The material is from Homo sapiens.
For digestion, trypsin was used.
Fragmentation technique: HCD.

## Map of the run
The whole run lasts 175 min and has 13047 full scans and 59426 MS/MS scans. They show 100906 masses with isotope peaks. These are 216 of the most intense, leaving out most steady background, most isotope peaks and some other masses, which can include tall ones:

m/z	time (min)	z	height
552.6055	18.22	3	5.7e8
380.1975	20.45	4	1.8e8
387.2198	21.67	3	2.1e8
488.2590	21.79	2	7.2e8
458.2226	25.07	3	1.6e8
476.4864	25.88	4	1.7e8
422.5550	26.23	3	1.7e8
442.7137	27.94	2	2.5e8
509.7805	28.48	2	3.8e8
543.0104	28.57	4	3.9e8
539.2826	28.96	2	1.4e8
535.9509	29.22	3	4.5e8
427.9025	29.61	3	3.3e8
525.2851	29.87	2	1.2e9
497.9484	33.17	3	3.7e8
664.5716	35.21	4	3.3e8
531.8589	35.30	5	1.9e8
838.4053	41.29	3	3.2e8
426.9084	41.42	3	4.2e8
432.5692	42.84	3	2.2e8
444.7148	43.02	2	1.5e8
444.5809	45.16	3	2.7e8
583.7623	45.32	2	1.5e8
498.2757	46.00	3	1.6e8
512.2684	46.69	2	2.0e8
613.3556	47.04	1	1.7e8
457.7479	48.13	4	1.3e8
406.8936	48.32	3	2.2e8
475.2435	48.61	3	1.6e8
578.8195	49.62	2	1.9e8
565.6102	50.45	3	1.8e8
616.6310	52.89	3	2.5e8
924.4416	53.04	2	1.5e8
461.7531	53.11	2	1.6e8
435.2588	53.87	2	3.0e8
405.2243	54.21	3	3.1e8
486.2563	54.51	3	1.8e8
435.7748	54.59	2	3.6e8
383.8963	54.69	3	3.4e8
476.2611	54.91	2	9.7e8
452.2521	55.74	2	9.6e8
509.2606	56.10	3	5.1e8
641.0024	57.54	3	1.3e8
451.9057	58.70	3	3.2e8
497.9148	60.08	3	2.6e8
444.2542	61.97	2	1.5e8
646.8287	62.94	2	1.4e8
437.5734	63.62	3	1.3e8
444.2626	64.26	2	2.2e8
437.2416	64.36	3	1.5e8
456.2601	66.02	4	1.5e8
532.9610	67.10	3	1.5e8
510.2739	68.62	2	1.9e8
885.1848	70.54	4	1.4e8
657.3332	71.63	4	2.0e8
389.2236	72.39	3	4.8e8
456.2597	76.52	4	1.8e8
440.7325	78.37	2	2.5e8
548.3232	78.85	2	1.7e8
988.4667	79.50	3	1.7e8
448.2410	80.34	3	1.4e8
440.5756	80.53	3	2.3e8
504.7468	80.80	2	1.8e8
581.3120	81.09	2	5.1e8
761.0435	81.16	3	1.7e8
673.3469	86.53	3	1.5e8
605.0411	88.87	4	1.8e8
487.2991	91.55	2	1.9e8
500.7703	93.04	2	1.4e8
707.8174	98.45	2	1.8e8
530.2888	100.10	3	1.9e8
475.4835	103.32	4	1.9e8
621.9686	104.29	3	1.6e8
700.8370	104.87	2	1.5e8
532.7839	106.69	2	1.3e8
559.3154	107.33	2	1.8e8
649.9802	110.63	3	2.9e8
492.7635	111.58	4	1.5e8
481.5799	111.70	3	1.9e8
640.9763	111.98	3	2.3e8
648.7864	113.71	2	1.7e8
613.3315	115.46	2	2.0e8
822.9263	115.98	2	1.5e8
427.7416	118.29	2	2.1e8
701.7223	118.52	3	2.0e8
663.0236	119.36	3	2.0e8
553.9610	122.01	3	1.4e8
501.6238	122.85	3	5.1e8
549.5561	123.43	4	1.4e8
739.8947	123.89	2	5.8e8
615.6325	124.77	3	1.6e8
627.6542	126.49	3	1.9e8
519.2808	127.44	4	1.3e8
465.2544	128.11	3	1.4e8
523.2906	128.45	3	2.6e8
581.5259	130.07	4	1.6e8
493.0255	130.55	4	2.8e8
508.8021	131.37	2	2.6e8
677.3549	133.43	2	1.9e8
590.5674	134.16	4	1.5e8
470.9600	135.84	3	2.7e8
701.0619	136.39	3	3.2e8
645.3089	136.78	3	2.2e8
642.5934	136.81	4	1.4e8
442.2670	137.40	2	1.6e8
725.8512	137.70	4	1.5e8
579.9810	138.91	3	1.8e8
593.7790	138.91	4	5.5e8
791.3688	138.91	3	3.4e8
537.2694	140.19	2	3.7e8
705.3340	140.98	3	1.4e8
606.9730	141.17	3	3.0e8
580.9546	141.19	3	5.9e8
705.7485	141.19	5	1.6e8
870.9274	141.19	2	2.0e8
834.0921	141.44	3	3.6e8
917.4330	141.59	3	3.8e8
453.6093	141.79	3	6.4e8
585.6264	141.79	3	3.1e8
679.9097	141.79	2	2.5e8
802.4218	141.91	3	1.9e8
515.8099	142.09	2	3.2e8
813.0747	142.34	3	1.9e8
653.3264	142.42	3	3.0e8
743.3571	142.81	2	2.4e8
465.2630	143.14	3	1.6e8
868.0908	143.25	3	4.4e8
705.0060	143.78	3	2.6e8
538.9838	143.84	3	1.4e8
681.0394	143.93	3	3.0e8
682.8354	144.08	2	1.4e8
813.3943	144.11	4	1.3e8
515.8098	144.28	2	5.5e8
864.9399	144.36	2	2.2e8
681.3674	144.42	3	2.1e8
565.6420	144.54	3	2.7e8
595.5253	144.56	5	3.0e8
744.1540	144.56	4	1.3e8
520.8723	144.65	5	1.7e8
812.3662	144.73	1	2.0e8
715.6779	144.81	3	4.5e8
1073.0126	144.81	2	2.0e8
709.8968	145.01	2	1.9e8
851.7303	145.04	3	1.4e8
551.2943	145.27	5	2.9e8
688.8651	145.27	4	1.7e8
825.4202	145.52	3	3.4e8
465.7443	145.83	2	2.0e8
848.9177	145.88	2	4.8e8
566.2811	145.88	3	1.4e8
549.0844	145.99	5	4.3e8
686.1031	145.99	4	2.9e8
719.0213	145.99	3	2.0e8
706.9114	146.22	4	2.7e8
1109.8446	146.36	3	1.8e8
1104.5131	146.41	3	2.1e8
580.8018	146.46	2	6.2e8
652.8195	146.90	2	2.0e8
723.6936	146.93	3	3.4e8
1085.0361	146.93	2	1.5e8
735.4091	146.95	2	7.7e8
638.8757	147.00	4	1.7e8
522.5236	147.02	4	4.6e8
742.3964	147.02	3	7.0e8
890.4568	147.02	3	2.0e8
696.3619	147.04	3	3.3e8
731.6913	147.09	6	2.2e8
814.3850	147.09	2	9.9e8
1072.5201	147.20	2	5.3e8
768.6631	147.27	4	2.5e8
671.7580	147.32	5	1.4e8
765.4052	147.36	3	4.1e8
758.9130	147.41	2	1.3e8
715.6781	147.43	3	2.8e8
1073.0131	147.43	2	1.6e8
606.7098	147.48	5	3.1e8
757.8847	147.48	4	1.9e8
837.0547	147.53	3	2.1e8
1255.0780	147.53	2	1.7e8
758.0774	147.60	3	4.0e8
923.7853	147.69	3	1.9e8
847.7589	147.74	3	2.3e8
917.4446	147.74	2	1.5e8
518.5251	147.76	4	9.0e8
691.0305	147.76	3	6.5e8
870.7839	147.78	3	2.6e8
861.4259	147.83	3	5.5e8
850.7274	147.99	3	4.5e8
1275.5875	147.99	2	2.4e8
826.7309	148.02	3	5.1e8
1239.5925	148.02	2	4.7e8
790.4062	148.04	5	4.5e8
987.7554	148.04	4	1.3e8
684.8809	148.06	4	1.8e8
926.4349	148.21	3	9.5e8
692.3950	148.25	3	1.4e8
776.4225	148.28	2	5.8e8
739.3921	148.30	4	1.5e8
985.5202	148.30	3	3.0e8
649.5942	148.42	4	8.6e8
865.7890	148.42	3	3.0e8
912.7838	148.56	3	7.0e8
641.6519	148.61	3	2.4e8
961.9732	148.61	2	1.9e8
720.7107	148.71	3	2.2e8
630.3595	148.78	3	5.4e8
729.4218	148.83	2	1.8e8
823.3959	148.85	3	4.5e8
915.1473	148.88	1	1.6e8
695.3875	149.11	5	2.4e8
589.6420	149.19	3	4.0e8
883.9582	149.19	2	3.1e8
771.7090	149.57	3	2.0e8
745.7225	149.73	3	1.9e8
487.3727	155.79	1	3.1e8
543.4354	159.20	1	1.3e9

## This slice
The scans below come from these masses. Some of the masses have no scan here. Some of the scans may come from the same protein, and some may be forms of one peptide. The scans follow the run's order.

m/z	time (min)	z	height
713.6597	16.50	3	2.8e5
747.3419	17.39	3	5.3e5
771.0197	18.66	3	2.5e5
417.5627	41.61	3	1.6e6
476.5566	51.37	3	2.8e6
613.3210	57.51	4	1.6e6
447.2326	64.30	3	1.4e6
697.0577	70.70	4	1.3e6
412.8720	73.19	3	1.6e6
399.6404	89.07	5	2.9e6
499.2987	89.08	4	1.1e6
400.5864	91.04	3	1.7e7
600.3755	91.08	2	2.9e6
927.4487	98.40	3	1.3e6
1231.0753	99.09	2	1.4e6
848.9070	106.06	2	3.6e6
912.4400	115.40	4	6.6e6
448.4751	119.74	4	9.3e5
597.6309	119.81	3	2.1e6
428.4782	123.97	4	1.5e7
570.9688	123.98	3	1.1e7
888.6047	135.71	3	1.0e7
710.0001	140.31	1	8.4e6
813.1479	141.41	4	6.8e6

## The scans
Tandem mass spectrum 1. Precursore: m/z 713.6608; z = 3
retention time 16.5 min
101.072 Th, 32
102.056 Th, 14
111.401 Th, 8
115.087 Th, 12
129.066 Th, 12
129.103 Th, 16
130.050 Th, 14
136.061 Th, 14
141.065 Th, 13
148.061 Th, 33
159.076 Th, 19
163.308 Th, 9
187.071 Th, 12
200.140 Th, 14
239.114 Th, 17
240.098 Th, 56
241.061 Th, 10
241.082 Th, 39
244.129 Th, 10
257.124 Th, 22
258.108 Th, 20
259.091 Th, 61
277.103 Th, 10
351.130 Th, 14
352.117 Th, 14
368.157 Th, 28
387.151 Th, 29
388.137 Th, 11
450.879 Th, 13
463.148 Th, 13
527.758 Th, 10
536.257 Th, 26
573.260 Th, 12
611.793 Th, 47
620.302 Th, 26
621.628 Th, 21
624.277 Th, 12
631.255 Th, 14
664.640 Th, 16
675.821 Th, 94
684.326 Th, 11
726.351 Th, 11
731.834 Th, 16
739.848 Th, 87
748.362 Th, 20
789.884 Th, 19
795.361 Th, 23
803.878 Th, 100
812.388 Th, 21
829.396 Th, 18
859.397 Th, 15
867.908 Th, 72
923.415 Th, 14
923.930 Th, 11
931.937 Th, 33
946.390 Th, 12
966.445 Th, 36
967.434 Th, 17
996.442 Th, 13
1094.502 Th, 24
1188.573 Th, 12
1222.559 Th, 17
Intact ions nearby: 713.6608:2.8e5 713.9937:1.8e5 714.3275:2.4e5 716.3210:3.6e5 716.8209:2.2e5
Candidate: RAAC[Carbamidomethyl]EQLHQQQQQQQEE (99%)
Protein: Transcriptional activator protein Pur-alpha (PURA, Q00577)
Annotation: 101.07 imm. Q; 102.06 imm. E; 130.05 y1-H2O; 148.06 y1; 240.10 int. EQ-H2O; 257.12 int. QQ; 258.11 int. EQ; 259.09 y2-H2O; 277.10 y2; 387.15 y3-H2O; 388.14 y3-NH3; 611.79 b10++; 675.82 b11++; 739.85 b12++; 795.36 b13-NH3++; 803.88 b13++; 829.40 b7; 859.40 b14-NH3++; 867.91 b14++; 923.42 b15-NH3++; 931.94 b15++; 966.45 b8; 996.44 b16++; 1094.50 b9; 1222.56 b10

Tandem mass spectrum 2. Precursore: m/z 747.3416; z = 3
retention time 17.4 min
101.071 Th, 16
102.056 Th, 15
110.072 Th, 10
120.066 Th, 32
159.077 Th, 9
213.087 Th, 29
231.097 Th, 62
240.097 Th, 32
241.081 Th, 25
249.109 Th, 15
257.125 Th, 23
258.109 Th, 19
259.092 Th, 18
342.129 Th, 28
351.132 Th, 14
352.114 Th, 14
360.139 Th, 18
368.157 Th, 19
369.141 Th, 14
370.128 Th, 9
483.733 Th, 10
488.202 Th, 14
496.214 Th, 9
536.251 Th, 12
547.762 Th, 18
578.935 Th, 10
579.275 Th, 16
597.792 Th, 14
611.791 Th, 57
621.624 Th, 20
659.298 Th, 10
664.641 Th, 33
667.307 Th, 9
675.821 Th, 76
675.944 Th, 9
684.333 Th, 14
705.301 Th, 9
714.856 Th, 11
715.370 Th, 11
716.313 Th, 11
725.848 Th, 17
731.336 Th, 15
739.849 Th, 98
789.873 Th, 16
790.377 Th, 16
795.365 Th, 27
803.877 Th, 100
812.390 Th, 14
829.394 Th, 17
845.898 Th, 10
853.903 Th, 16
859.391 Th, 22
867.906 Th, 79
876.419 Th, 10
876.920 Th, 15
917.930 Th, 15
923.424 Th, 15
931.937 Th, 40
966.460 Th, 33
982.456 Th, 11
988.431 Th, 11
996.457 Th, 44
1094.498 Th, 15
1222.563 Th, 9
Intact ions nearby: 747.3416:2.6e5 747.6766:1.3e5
Relative to scan 1, this peptide measures about 101.04 Da heavier. Recurring here: scan 1's b10, b10++, b11++, b12++, b13++, b14++, b15++ and b16++. Shifted by that mass: that scan's y1 to 249.11 (y2 here).
Candidate: RAAC[Carbamidomethyl]EQLHQQQQQQQEET (99%)
Protein: Transcriptional activator protein Pur-alpha (PURA, Q00577)
Annotation: 101.07 imm. Q; 102.06 y1-H2O; 110.07 imm. H; 120.07 y1; 231.10 y2-H2O; 240.10 int. EQ-H2O; 241.08 int. EE-H2O; 249.11 y2; 257.13 int. QQ; 258.11 int. EQ; 259.09 int. EE; 360.14 y3-H2O; 483.73 b8++; 488.20 y4-H2O; 547.76 b9++; 611.79 b10++; 667.31 b11-NH3++; 675.82 b11++; 716.31 b6; 731.34 b12-NH3++; 739.85 b12++; 795.37 b13-NH3++; 803.88 b13++; 829.39 b7; 859.39 b14-NH3++; 867.91 b14++; 923.42 b15-NH3++; 931.94 b15++; 966.46 b8; 996.46 b16++; 1222.56 b10

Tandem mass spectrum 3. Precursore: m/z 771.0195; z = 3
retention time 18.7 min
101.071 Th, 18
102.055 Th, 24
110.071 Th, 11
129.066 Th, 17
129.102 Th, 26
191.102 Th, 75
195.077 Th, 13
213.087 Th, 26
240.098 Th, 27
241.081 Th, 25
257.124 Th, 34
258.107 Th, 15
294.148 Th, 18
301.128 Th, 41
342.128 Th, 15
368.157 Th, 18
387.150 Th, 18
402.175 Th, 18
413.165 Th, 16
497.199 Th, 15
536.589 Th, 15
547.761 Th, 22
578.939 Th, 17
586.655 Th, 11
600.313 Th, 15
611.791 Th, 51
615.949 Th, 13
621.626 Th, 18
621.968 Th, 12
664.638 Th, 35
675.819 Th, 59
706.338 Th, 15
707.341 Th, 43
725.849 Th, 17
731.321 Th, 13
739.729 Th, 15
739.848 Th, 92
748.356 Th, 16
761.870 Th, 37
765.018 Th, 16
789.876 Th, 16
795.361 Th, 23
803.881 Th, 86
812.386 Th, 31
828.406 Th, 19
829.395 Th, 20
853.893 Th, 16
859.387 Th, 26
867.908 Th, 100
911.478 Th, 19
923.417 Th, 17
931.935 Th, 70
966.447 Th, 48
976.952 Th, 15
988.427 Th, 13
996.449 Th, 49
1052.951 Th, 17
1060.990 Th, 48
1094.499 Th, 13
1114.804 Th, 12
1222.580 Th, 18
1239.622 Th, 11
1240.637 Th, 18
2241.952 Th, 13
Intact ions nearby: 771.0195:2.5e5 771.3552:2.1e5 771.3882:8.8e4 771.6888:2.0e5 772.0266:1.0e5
Against scan 2, this peptide measures about 71.03 Da heavier. Recurring here: that scan's b10, b10++, b11++, b12++, b13++, b14++, b15++ and b16++. Shifted by that mass: that scan's y1 to 191.10 (y2 here).
Candidate: RAAC[Carbamidomethyl]EQLHQQQQQQQEETA (99%)
Protein: Transcriptional activator protein Pur-alpha (PURA, Q00577)
Annotation: 101.07 imm. Q; 102.06 imm. E; 110.07 imm. H; 191.10 y2; 240.10 int. EQ-H2O; 257.12 int. QQ; 258.11 int. EQ; 387.15 int. QEE; 547.76 b9++; 611.79 b10++; 675.82 b11++; 739.85 b12++; 765.02 precursor-H2O+++; 795.36 b13-NH3++; 803.88 b13++; 829.40 b7; 853.89 y14-NH3++; 859.39 b14-NH3++; 867.91 b14++; 923.42 b15-NH3++; 931.94 b15++; 966.45 b8; 996.45 b16++; 1060.99 b17++; 1222.58 b10

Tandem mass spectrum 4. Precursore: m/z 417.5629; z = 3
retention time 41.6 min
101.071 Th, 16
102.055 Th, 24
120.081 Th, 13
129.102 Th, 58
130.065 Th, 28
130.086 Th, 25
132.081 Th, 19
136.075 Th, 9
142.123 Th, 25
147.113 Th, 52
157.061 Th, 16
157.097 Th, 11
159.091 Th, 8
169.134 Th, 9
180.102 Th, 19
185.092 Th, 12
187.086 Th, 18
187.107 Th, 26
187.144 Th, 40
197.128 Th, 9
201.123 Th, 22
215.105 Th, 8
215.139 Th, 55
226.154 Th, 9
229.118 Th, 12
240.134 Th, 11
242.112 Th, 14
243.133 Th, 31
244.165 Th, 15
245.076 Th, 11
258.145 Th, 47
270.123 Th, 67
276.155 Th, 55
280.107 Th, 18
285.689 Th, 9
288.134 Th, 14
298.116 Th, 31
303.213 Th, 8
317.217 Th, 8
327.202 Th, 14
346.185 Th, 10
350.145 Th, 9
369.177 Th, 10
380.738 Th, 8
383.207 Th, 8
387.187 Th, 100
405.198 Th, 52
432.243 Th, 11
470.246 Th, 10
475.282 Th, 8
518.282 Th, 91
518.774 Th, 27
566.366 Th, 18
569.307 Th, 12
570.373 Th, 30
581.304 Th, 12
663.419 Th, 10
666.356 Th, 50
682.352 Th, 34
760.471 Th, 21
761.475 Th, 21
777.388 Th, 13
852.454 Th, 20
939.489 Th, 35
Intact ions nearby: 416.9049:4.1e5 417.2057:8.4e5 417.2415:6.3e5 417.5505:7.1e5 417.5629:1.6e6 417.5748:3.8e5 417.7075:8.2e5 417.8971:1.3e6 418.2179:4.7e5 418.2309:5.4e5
Candidate: ITPSGITYDRK (99%)
Protein: E3 ubiquitin-protein ligase CHIP (STUB1, Q9UNE7)
Annotation: 129.10 y1-H2O; 130.09 y1-NH3; 136.08 imm. Y; 147.11 y1; 187.14 a2; 197.13 b2-H2O; 215.14 b2; 240.13 int. SGI-H2O; 242.11 int. PSG; 258.15 int. SGI; 303.21 y2; 346.19 y9+++; 470.25 y8++; 518.77 y9++; 581.30 y4; 682.35 y5; 852.45 y7; 939.49 y8

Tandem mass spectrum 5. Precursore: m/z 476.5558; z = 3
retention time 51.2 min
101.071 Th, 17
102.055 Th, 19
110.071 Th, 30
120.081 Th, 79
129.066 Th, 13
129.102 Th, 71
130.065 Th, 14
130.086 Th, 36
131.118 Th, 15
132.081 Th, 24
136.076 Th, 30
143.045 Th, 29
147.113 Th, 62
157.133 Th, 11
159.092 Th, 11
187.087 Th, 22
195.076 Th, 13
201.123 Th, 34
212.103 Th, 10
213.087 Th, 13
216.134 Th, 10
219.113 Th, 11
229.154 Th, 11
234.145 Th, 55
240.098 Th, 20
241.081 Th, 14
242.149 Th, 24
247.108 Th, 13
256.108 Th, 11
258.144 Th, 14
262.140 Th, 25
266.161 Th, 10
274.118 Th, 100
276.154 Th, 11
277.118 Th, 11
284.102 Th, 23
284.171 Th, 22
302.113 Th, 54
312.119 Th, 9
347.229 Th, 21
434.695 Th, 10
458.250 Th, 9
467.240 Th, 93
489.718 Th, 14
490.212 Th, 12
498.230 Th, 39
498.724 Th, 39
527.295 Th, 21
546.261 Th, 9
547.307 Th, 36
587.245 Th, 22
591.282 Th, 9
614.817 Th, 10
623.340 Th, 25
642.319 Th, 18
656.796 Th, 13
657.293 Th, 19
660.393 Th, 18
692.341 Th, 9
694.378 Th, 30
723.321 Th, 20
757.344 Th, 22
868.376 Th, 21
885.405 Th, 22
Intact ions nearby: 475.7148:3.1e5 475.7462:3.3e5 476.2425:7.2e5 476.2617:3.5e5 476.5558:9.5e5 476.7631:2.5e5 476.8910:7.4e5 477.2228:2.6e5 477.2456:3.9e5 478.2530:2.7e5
Candidate: DWIQQDDGSVHK (99%)
Protein: Protein-glutamine gamma-glutamyltransferase 2 (TGM2, P21980)
Annotation: 101.07 imm. Q; 110.07 imm. H; 129.10 y1-H2O; 130.09 y1-NH3; 147.11 y1; 159.09 imm. W; 266.16 y2-H2O; 274.12 a2; 284.10 b2-H2O; 284.17 y2; 302.11 b2; 434.70 y8-NH3++; 498.23 y9-H2O++; 498.72 y9-NH3++; 527.30 y5; 642.32 y6; 757.34 y7; 868.38 y8-NH3; 885.41 y8

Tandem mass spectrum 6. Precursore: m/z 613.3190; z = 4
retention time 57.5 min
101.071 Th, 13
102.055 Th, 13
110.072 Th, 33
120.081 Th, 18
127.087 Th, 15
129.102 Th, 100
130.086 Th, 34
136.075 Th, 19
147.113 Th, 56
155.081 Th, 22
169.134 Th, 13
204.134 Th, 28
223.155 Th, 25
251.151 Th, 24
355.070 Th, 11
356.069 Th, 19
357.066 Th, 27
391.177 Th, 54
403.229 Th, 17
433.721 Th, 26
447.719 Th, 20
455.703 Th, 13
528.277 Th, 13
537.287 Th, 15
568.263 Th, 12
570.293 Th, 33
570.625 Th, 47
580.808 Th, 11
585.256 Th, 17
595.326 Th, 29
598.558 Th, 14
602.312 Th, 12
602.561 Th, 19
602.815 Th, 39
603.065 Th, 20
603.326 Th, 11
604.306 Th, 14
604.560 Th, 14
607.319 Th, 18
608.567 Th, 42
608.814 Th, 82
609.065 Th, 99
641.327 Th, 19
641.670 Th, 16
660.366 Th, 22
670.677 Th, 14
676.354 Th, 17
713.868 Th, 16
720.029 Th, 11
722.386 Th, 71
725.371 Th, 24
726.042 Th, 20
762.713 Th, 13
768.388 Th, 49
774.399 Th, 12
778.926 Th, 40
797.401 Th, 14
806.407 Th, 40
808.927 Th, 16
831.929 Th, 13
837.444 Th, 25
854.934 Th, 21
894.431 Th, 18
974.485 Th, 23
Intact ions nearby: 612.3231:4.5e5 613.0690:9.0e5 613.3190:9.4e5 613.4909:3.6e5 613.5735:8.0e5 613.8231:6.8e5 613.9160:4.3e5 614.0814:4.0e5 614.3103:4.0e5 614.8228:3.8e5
Candidate: SSKPHEDIIGIRSQNQGSLAQGK (90%)
Protein: Phosphatidylinositide phosphatase SAC2 (INPP5F, Q9Y2H2)
Annotation: 101.07 imm. Q; 102.06 imm. E; 110.07 imm. H; 129.10 y1-H2O; 130.09 y1-NH3; 147.11 y1; 204.13 y2; 391.18 b7++; 403.23 y4; 447.72 b8++; 609.07 precursor-NH3++++; 660.37 y7; 713.87 y14-NH3++; 722.39 y14++; 778.93 y15++; 831.93 b15++; 894.43 b8

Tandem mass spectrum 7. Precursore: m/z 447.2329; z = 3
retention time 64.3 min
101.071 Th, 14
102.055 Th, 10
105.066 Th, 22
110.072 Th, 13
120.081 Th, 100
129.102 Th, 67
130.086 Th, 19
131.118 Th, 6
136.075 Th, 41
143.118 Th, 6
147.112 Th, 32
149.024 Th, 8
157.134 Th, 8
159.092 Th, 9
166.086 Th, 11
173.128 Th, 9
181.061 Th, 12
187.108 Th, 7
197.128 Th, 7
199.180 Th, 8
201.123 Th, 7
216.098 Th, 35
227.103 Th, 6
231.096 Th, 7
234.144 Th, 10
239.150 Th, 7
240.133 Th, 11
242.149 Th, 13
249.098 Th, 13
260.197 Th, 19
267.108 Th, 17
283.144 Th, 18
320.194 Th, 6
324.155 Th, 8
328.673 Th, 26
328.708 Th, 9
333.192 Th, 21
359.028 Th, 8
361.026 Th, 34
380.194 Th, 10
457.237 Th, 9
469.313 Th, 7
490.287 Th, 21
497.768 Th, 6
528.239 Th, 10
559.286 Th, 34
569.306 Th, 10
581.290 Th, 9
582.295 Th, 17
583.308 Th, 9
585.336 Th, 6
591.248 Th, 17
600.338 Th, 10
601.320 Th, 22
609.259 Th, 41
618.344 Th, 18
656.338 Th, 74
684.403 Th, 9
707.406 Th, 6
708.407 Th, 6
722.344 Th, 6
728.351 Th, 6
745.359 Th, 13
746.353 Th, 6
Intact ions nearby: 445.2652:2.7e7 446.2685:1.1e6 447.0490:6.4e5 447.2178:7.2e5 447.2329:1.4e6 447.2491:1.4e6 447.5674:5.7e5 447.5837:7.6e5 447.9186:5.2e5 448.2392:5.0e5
Candidate: EHINDLQTELK (99%)
Protein: Serine/threonine-protein kinase LMTK2 (LMTK2, Q8IWU2)
Annotation: 101.07 imm. Q; 102.06 a1; 110.07 imm. H; 129.10 y1-H2O; 130.09 y1-NH3; 147.11 y1; 249.10 b2-H2O; 260.20 y2; 267.11 b2; 380.19 b3; 490.29 y4; 591.25 b5-H2O; 600.34 y5-H2O; 601.32 y5-NH3; 609.26 b5; 618.34 y5; 722.34 b6
Likely interfering peptide: SQLQKVPPEWK (3+, m/z 447.25): 216.10 b2; 333.19 y2; 457.24 b4; 559.29 y4; 585.34 b5; 656.34 y5; 684.40 b6

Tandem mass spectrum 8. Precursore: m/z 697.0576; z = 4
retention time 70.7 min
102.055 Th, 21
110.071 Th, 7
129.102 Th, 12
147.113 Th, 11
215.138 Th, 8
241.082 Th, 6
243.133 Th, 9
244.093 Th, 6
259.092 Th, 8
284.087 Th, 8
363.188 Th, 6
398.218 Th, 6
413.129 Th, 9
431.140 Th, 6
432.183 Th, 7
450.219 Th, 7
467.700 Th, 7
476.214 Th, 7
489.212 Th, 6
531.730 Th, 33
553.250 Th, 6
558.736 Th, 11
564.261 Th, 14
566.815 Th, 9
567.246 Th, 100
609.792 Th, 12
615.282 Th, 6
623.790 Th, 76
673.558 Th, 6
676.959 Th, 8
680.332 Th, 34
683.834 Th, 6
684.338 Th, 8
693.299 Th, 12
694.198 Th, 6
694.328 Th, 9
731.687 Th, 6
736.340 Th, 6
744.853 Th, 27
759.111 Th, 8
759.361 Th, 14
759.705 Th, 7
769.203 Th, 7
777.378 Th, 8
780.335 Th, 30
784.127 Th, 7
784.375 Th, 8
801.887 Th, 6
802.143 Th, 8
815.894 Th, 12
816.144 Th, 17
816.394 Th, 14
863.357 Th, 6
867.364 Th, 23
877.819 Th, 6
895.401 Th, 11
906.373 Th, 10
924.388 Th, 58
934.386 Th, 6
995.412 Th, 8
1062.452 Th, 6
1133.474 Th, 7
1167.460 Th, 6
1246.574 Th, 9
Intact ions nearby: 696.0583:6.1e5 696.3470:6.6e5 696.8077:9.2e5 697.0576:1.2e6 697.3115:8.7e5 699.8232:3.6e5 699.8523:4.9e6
Candidate: AQGHSHMNAQALLEEGDAGSSENSSEK isolated at M+1 (99%)
Protein: LON peptidase N-terminal domain and RING finger protein 2 (LONRF2, Q1L5Z9)
Annotation: 102.06 imm. E; 110.07 imm. H; 129.10 y1-H2O; 147.11 y1; 215.14 int. LE-CO; 241.08 int. EE-H2O; 243.13 int. LE; 244.09 int. EN; 259.09 int. EE; 363.19 y3; 431.14 int. EEGD; 432.18 b8++; 450.22 y4; 467.70 b9++; 489.21 y10-H2O++; 531.73 b10++; 558.74 b11-NH3++; 564.26 y5; 567.25 b11++; 615.28 b12-NH3++; 623.79 b12++; 680.33 b13++; 693.30 y6; 736.34 b14-NH3++; 744.85 b14++; 780.34 y7; 863.36 b8; 867.36 y8; 895.40 b17++; 906.37 y9-H2O; 924.39 y9; 934.39 b9; 1062.45 b10; 1246.57 b12

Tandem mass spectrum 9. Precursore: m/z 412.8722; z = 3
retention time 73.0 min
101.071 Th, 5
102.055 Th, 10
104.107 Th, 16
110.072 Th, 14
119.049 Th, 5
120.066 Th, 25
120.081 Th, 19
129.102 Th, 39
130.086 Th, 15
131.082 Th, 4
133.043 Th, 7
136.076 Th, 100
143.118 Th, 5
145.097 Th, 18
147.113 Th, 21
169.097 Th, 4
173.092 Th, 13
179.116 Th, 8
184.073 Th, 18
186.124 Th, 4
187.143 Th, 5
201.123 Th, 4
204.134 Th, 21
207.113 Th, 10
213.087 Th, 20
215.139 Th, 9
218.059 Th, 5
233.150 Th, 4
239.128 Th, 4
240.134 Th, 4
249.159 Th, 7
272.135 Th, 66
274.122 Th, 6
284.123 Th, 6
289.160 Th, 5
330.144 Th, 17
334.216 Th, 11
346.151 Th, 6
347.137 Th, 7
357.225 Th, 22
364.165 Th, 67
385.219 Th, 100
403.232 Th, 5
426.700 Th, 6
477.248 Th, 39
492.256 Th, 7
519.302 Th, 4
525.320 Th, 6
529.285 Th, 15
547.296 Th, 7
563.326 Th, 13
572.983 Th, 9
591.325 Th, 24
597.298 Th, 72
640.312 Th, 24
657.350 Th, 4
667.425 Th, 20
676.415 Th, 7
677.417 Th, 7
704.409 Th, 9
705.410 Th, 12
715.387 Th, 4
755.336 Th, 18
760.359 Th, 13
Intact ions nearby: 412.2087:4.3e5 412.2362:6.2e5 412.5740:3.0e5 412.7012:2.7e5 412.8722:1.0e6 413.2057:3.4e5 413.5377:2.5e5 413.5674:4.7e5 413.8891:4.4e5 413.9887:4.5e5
Candidate: RDIPDYLC[Carbamidomethyl]GK (99%)
Protein: E3 ubiquitin-protein ligase CHIP (STUB1, Q9UNE7)
Annotation: 129.10 y1-H2O; 130.09 y1-NH3; 133.04 imm. C(cam); 136.08 imm. Y; 147.11 y1; 186.12 y2-H2O; 204.13 y2; 213.09 int. PD; 218.06 int. C[Carbamidomethyl]G; 239.13 y4++; 272.14 b2; 274.12 int. LC[Carbamidomethyl]; 346.15 y3-H2O; 347.14 y3-NH3; 357.23 a3; 364.17 y3; 385.22 b3; 426.70 y7++; 477.25 y4; 597.30 b5; 640.31 y5; 755.34 y6; 760.36 b6

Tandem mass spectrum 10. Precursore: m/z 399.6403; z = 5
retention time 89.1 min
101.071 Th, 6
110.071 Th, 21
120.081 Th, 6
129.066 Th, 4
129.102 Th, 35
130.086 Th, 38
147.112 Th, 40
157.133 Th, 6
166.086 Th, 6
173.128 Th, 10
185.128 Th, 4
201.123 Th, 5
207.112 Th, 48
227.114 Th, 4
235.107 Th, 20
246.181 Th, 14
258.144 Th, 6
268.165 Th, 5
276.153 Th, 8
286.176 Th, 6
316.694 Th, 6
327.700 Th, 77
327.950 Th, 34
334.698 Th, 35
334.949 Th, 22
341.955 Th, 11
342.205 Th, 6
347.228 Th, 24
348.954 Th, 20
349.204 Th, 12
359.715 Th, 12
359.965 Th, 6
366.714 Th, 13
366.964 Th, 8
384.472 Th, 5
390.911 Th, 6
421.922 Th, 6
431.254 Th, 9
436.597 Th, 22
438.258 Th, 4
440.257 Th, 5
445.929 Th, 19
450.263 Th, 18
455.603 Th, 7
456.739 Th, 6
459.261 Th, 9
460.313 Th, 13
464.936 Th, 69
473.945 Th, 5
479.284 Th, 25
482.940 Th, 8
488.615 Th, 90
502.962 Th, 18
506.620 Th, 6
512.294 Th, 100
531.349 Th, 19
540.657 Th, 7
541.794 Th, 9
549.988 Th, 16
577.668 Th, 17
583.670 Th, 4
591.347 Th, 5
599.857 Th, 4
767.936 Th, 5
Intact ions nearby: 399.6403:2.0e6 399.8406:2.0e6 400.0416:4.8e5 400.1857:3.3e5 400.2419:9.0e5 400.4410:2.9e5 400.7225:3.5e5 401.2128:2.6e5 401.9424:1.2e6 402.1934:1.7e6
Candidate: SRPLRIRFATHGAALTVK (90%)
Protein: Paraspeckle component 1 (PSPC1, Q8WXF1)
Annotation: 101.07 int. GA-CO; 110.07 imm. H; 120.08 imm. F; 129.07 int. GA; 129.10 y1-H2O; 130.09 y1-NH3; 147.11 y1; 157.13 int. AL-CO; 173.13 int. TV-CO; 185.13 int. AL; 201.12 int. TV; 227.11 b2-NH3; 246.18 y2; 268.17 int. ALT-H2O; 286.18 int. ALT; 347.23 y3; 440.26 y9-H2O++; 445.93 b11+++; 460.31 y4; 464.94 b12+++; 488.62 b13+++; 512.29 b14+++; 531.35 y5; 549.99 b15+++; 583.67 b16+++; 591.35 b10-NH3++; 599.86 b10++; 767.94 b14++

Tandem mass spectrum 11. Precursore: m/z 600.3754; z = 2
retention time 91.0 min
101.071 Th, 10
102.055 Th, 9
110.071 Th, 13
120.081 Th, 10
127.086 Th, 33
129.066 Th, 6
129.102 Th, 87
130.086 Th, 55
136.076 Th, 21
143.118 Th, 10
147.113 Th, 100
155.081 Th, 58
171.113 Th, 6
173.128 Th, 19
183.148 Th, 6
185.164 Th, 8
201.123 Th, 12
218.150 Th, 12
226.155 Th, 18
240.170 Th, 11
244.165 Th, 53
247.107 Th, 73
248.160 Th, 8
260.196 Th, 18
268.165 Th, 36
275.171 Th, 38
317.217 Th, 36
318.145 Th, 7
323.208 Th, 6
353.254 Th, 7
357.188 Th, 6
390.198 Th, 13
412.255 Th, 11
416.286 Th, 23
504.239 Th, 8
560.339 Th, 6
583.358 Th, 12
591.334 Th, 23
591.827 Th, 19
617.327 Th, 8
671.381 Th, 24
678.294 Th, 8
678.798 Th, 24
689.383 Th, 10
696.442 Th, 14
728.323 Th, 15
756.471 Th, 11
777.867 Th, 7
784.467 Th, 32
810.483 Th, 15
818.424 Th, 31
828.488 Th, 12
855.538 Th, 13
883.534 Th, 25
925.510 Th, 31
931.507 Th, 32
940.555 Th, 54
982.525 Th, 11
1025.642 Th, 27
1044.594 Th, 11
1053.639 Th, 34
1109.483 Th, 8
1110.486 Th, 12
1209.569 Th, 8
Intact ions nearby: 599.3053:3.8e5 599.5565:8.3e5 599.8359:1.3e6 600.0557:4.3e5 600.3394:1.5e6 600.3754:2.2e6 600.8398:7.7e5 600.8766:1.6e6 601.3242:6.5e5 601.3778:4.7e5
Candidate: SINRSLIVGLK (99%)
Protein: Protein-glutamine gamma-glutamyltransferase 2 (TGM2, P21980)
Annotation: 129.10 y1-H2O; 130.09 y1-NH3; 147.11 y1; 173.13 a2; 201.12 b2; 260.20 y2; 317.22 y3; 416.29 y4; 671.38 b6; 756.47 a7; 784.47 b7; 855.54 a8; 883.53 b8; 940.56 b9; 1025.64 a10; 1053.64 b10

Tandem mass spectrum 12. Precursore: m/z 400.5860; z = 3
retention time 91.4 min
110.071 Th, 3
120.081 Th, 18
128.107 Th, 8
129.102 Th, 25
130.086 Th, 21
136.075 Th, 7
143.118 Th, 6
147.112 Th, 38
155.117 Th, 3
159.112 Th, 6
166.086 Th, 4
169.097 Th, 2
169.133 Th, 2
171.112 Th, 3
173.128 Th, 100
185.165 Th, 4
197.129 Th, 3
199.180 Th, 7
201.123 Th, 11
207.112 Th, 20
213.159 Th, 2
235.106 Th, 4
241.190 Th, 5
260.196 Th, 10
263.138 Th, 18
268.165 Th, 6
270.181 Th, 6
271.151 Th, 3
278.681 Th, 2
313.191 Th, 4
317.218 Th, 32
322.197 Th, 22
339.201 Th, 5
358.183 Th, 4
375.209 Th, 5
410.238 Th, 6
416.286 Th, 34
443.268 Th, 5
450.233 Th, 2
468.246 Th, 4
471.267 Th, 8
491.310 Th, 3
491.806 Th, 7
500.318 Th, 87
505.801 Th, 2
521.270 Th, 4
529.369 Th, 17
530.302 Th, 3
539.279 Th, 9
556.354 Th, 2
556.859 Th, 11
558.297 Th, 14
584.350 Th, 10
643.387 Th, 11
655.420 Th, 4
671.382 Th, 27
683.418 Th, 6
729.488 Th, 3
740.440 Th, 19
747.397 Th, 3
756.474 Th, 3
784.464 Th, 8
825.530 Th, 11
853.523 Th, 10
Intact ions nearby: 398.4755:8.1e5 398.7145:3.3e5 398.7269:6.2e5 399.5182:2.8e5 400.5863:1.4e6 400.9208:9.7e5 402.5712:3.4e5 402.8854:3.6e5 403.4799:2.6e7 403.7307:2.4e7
Same neutral mass as scan 11, at another charge and at about the same time. Recurring here: scan 11's b2, b6, b7, y1, y2, y3 and y4.
Candidate: SINRSLIVGLK (99%)
Protein: Protein-glutamine gamma-glutamyltransferase 2 (TGM2, P21980)
Annotation: 129.10 y1-H2O; 130.09 y1-NH3; 143.12 int. GL-CO; 147.11 y1; 159.11 y3++; 171.11 int. GL; 173.13 a2; 185.17 int. IV-CO; 201.12 b2; 213.16 int. IV; 260.20 y2; 270.18 int. IVG; 271.15 int. NR; 317.22 y3; 358.18 int. NRS; 416.29 y4; 443.27 a4; 471.27 b4; 491.31 y9-H2O++; 491.81 y9-NH3++; 500.32 y9++; 529.37 y5; 530.30 a5; 556.86 y10++; 558.30 b5; 643.39 a6; 671.38 b6; 729.49 y7; 756.47 a7; 784.46 b7

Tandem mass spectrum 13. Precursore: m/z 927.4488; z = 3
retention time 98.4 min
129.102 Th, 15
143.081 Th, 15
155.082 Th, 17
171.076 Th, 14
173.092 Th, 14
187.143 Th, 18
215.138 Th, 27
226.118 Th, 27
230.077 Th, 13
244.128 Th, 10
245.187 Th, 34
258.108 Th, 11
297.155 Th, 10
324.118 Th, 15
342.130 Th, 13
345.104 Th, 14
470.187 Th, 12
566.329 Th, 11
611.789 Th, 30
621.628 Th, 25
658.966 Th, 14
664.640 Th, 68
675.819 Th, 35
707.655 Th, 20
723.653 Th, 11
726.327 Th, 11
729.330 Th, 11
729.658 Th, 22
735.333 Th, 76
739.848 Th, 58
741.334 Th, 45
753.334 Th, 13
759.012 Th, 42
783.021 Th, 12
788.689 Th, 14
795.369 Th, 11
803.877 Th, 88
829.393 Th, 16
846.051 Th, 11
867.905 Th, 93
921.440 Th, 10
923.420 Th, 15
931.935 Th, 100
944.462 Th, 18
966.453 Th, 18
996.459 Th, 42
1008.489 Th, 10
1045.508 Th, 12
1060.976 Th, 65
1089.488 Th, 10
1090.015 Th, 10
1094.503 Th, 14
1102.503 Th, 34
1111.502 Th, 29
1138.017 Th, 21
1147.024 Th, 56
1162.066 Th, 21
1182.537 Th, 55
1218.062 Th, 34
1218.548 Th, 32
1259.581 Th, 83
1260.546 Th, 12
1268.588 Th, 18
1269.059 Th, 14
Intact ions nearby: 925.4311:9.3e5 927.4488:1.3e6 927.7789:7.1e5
Relative to scan 3, the neutral mass is about 469.29 Da heavier. Shared peaks include that scan's b10++, b11++, b12++, b13++, b14++, b15++, b16++ and b17++.
Candidate: RAAC[Carbamidomethyl]EQLHQQQQQQQEETAAATLL (99%)
Protein: Transcriptional activator protein Pur-alpha (PURA, Q00577)
Annotation: 143.08 int. AA; 155.08 int. TA-H2O; 173.09 int. TA; 187.14 int. TL-CO; 215.14 int. TL; 226.12 int. TAA-H2O; 244.13 int. TAA; 245.19 y2; 258.11 int. EQ; 611.79 b10++; 675.82 b11++; 739.85 b12++; 795.37 b13-NH3++; 803.88 b13++; 829.39 b7; 867.91 b14++; 921.44 precursor-H2O+++; 923.42 b15-NH3++; 931.94 b15++; 966.45 b8; 996.46 b16++; 1060.98 b17++; 1102.50 b18-H2O++; 1111.50 b18++; 1138.02 b19-H2O++; 1147.02 b19++; 1182.54 b20++; 1218.06 b21++; 1259.58 b22-H2O++; 1268.59 b22++

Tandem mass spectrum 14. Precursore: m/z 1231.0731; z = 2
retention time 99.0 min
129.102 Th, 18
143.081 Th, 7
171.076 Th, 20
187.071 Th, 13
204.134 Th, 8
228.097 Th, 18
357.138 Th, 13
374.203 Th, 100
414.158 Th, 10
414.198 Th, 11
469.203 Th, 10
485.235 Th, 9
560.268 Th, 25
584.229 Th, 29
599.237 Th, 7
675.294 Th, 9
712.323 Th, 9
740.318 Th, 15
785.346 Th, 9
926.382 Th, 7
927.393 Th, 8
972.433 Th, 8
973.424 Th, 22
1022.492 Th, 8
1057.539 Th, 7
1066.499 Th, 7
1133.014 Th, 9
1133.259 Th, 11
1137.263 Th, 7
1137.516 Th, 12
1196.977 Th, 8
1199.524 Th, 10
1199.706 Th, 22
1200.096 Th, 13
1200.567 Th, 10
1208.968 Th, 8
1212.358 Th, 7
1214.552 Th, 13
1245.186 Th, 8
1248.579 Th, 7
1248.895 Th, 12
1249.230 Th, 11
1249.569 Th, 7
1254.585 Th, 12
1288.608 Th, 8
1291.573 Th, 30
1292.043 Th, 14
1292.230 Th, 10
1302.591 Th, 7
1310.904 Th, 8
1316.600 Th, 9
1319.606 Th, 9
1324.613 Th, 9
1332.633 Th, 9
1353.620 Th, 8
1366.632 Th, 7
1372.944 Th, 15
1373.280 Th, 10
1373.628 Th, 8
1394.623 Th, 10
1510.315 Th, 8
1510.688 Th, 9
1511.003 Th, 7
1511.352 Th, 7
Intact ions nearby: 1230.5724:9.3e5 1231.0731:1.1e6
Candidate: none found

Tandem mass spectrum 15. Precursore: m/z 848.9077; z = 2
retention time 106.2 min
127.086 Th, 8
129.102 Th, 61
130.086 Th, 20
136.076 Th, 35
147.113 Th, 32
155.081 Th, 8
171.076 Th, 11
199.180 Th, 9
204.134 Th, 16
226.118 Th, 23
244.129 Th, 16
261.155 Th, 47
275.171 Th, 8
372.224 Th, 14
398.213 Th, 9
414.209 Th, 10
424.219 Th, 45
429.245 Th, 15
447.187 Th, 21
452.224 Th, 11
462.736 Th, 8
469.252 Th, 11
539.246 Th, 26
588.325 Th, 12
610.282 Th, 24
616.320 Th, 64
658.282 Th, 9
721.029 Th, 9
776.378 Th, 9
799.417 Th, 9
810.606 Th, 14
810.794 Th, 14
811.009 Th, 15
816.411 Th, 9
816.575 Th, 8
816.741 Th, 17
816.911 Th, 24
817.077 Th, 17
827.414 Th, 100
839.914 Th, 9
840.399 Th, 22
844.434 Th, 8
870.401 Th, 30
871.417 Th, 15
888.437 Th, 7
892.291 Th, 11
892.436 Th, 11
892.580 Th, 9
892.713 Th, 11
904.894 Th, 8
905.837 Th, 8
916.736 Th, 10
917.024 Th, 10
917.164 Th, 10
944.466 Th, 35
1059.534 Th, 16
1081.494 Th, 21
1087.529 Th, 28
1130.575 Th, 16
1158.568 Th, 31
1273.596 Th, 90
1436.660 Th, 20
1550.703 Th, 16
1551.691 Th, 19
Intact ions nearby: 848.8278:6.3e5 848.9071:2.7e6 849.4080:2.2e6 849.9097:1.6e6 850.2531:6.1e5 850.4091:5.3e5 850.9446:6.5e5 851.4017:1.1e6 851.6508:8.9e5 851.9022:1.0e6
Candidate: [Acetyl]-AQRAFPNPYADYNK (99%)
Protein: Glutathione S-transferase LANCL1 (LANCL1, O43813)
Annotation: 129.10 y1-H2O; 130.09 y1-NH3; 136.08 imm. Y; 147.11 y1; 244.13 y2-NH3; 261.16 y2; 398.21 b3; 414.21 b7++; 424.22 y3; 447.19 int. PYAD; 452.22 b4-NH3; 462.74 b8++; 469.25 b4; 539.25 y4; 588.33 a5; 610.28 y5; 616.32 b5; 658.28 int. PNPYAD; 799.42 a7; 827.41 b7; 840.40 precursor-NH3++; 870.40 y7; 1059.53 a9; 1081.49 y9; 1087.53 b9; 1130.58 a10; 1158.57 b10; 1273.60 b11; 1436.66 b12; 1550.70 b13

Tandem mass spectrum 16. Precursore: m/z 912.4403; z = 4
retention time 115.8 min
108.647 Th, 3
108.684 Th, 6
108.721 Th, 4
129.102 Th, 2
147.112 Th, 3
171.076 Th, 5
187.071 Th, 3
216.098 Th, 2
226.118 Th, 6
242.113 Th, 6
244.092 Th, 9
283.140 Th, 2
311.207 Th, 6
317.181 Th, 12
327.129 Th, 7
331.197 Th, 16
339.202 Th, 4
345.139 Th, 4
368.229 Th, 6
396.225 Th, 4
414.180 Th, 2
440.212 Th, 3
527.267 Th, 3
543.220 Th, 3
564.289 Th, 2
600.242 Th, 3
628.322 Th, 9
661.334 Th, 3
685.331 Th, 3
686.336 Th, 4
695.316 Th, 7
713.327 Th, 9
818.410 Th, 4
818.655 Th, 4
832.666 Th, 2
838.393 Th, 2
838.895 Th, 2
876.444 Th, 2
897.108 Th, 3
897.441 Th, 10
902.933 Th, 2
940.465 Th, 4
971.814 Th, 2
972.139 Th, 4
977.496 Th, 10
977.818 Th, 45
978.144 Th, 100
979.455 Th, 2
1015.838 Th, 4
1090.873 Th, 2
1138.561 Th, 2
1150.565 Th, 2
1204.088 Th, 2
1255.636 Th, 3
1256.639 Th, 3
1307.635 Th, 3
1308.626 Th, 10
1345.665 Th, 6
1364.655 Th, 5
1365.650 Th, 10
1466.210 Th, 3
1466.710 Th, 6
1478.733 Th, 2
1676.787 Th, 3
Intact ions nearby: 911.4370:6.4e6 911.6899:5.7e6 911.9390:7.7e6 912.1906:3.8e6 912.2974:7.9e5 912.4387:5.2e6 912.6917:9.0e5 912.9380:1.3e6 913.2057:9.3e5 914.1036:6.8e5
Candidate: no reliable match

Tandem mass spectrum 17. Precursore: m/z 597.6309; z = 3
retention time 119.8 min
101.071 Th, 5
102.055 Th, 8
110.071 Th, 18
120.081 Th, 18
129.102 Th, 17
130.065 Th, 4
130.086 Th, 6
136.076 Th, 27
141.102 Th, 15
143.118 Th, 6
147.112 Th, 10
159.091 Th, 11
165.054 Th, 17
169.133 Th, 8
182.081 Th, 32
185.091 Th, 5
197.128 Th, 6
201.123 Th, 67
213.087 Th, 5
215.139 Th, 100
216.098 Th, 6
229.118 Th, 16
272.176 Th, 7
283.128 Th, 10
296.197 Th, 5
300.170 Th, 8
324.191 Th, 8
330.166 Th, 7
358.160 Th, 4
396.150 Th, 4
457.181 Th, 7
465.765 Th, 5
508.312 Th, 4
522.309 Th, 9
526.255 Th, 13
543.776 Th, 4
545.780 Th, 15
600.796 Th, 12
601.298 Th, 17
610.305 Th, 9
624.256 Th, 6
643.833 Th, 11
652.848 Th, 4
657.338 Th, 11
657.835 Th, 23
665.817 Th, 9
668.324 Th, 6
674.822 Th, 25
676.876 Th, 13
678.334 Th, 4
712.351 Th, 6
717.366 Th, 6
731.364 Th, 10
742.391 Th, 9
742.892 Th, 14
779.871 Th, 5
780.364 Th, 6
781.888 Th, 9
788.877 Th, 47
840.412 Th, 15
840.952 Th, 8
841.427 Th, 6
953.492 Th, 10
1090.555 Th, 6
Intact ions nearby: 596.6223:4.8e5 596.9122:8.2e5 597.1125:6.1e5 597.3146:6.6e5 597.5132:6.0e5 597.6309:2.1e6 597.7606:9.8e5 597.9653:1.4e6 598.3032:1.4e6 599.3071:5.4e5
Candidate: DIEEHLQRVGHFDPV (99%)
Protein: E3 ubiquitin-protein ligase CHIP (STUB1, Q9UNE7)
Annotation: 101.07 imm. Q; 102.06 imm. E; 110.07 imm. H; 120.08 imm. F; 185.09 int. DP-CO; 197.13 y2-H2O; 201.12 a2; 213.09 int. DP; 215.14 y2; 229.12 b2; 330.17 y3; 358.16 b3; 396.15 int. EEH; 457.18 int. GHFD; 624.26 b5; 652.85 y11++; 657.84 b11++; 717.37 y12++; 731.36 b12++; 779.87 b13-H2O++; 780.36 b13-NH3++; 781.89 y13++; 788.88 b13++

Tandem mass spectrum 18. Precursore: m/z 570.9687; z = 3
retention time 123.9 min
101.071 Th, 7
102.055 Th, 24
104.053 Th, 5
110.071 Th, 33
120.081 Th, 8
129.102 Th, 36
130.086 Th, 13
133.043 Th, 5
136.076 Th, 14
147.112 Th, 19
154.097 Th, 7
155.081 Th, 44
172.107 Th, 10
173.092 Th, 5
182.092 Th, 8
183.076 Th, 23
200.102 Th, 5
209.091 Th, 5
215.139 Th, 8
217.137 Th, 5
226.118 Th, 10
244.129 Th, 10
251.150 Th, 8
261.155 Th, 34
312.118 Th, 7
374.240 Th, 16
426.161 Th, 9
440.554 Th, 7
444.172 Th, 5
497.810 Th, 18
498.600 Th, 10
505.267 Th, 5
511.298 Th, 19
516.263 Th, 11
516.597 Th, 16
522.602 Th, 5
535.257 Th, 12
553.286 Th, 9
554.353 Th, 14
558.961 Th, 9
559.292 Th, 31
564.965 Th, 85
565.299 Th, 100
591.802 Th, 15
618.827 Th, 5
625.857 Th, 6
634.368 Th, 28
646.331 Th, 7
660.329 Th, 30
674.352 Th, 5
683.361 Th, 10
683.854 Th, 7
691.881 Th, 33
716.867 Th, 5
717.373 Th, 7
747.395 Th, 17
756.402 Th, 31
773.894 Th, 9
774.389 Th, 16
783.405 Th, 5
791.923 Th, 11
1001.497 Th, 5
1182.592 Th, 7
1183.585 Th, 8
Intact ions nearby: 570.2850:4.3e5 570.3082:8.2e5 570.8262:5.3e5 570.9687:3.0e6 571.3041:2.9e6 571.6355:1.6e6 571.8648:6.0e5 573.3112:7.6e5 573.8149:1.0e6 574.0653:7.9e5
Candidate: QAEDC[Carbamidomethyl]ITRLIHLNK (99%)
Protein: Glutathione S-transferase LANCL1 (LANCL1, O43813)
Annotation: 101.07 a1; 102.06 imm. E; 110.07 imm. H; 129.10 y1-H2O; 130.09 y1-NH3; 133.04 imm. C(cam); 147.11 y1; 172.11 a2; 182.09 b2-H2O; 183.08 b2-NH3; 200.10 b2; 215.14 int. IT; 244.13 y2-NH3; 251.15 int. IH; 261.16 y2; 312.12 b3-NH3; 374.24 y3; 426.16 b4-H2O; 444.17 b4; 497.81 y8++; 511.30 y4; 535.26 b9-H2O++; 554.35 y9++; 564.97 precursor-H2O+++; 565.30 precursor-NH3+++; 591.80 b10-H2O++; 625.86 y10-NH3++; 634.37 y10++; 660.33 b11-H2O++; 683.36 y11-NH3++; 691.88 y11++; 716.87 b12-H2O++; 717.37 b12-H2O++ isotope; 747.40 y12-H2O++; 756.40 y12++; 773.89 b13-H2O++; 774.39 b13-NH3++; 783.41 y13-NH3++; 791.92 y13++; 1182.59 b10-H2O; 1183.59 b10-NH3

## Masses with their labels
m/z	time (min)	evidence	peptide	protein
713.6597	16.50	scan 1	RAAC[Carbamidomethyl]EQLHQQQQQQQEE	PURA
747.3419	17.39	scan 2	RAAC[Carbamidomethyl]EQLHQQQQQQQEET	PURA
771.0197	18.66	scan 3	RAAC[Carbamidomethyl]EQLHQQQQQQQEETA	PURA
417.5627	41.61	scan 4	ITPSGITYDRK	STUB1
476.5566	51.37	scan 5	DWIQQDDGSVHK	TGM2
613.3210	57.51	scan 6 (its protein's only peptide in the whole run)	SSKPHEDIIGIRSQNQGSLAQGK	INPP5F (rests on one peptide)
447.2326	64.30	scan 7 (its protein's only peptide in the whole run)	EHINDLQTELK	LMTK2 (rests on one peptide)
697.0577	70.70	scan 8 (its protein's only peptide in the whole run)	AQGHSHMNAQALLEEGDAGSSENSSEK isolated at M+1	LONRF2 (rests on one peptide)
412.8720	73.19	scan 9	RDIPDYLC[Carbamidomethyl]GK	STUB1
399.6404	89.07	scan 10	SRPLRIRFATHGAALTVK	PSPC1
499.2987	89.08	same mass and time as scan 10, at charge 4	SRPLRIRFATHGAALTVK	PSPC1
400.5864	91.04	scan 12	SINRSLIVGLK	TGM2
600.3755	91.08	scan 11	SINRSLIVGLK	TGM2
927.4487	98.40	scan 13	RAAC[Carbamidomethyl]EQLHQQQQQQQEETAAATLL	PURA
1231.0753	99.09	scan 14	unassigned	-
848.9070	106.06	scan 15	[Acetyl]-AQRAFPNPYADYNK	LANCL1
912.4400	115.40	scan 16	unassigned	-
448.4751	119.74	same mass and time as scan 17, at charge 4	DIEEHLQRVGHFDPV	STUB1
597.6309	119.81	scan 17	DIEEHLQRVGHFDPV	STUB1
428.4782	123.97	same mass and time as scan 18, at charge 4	QAEDC[Carbamidomethyl]ITRLIHLNK	LANCL1
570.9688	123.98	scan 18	QAEDC[Carbamidomethyl]ITRLIHLNK	LANCL1
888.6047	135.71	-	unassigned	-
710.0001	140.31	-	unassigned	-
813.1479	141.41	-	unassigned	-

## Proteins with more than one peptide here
- Scans 1, 2, 3 and 13: 4 peptides of Transcriptional activator protein Pur-alpha (PURA, Q00577). These scans cover residues 289-312 of its 322 residues.
- Scans 4, 9 and 17: 3 peptides of E3 ubiquitin-protein ligase CHIP (STUB1, Q9UNE7). These scans cover residues 225-234 and 245-270 of its 303 residues.
- Scans 5, 11 and 12: 2 peptides of Protein-glutamine gamma-glutamyltransferase 2 (TGM2, P21980). These scans cover residues 403-425 of its 687 residues.
- Scans 15 and 18: 2 peptides of Glutathione S-transferase LANCL1 (LANCL1, O43813). These scans cover residues 2-15 and 129-142 of its 399 residues.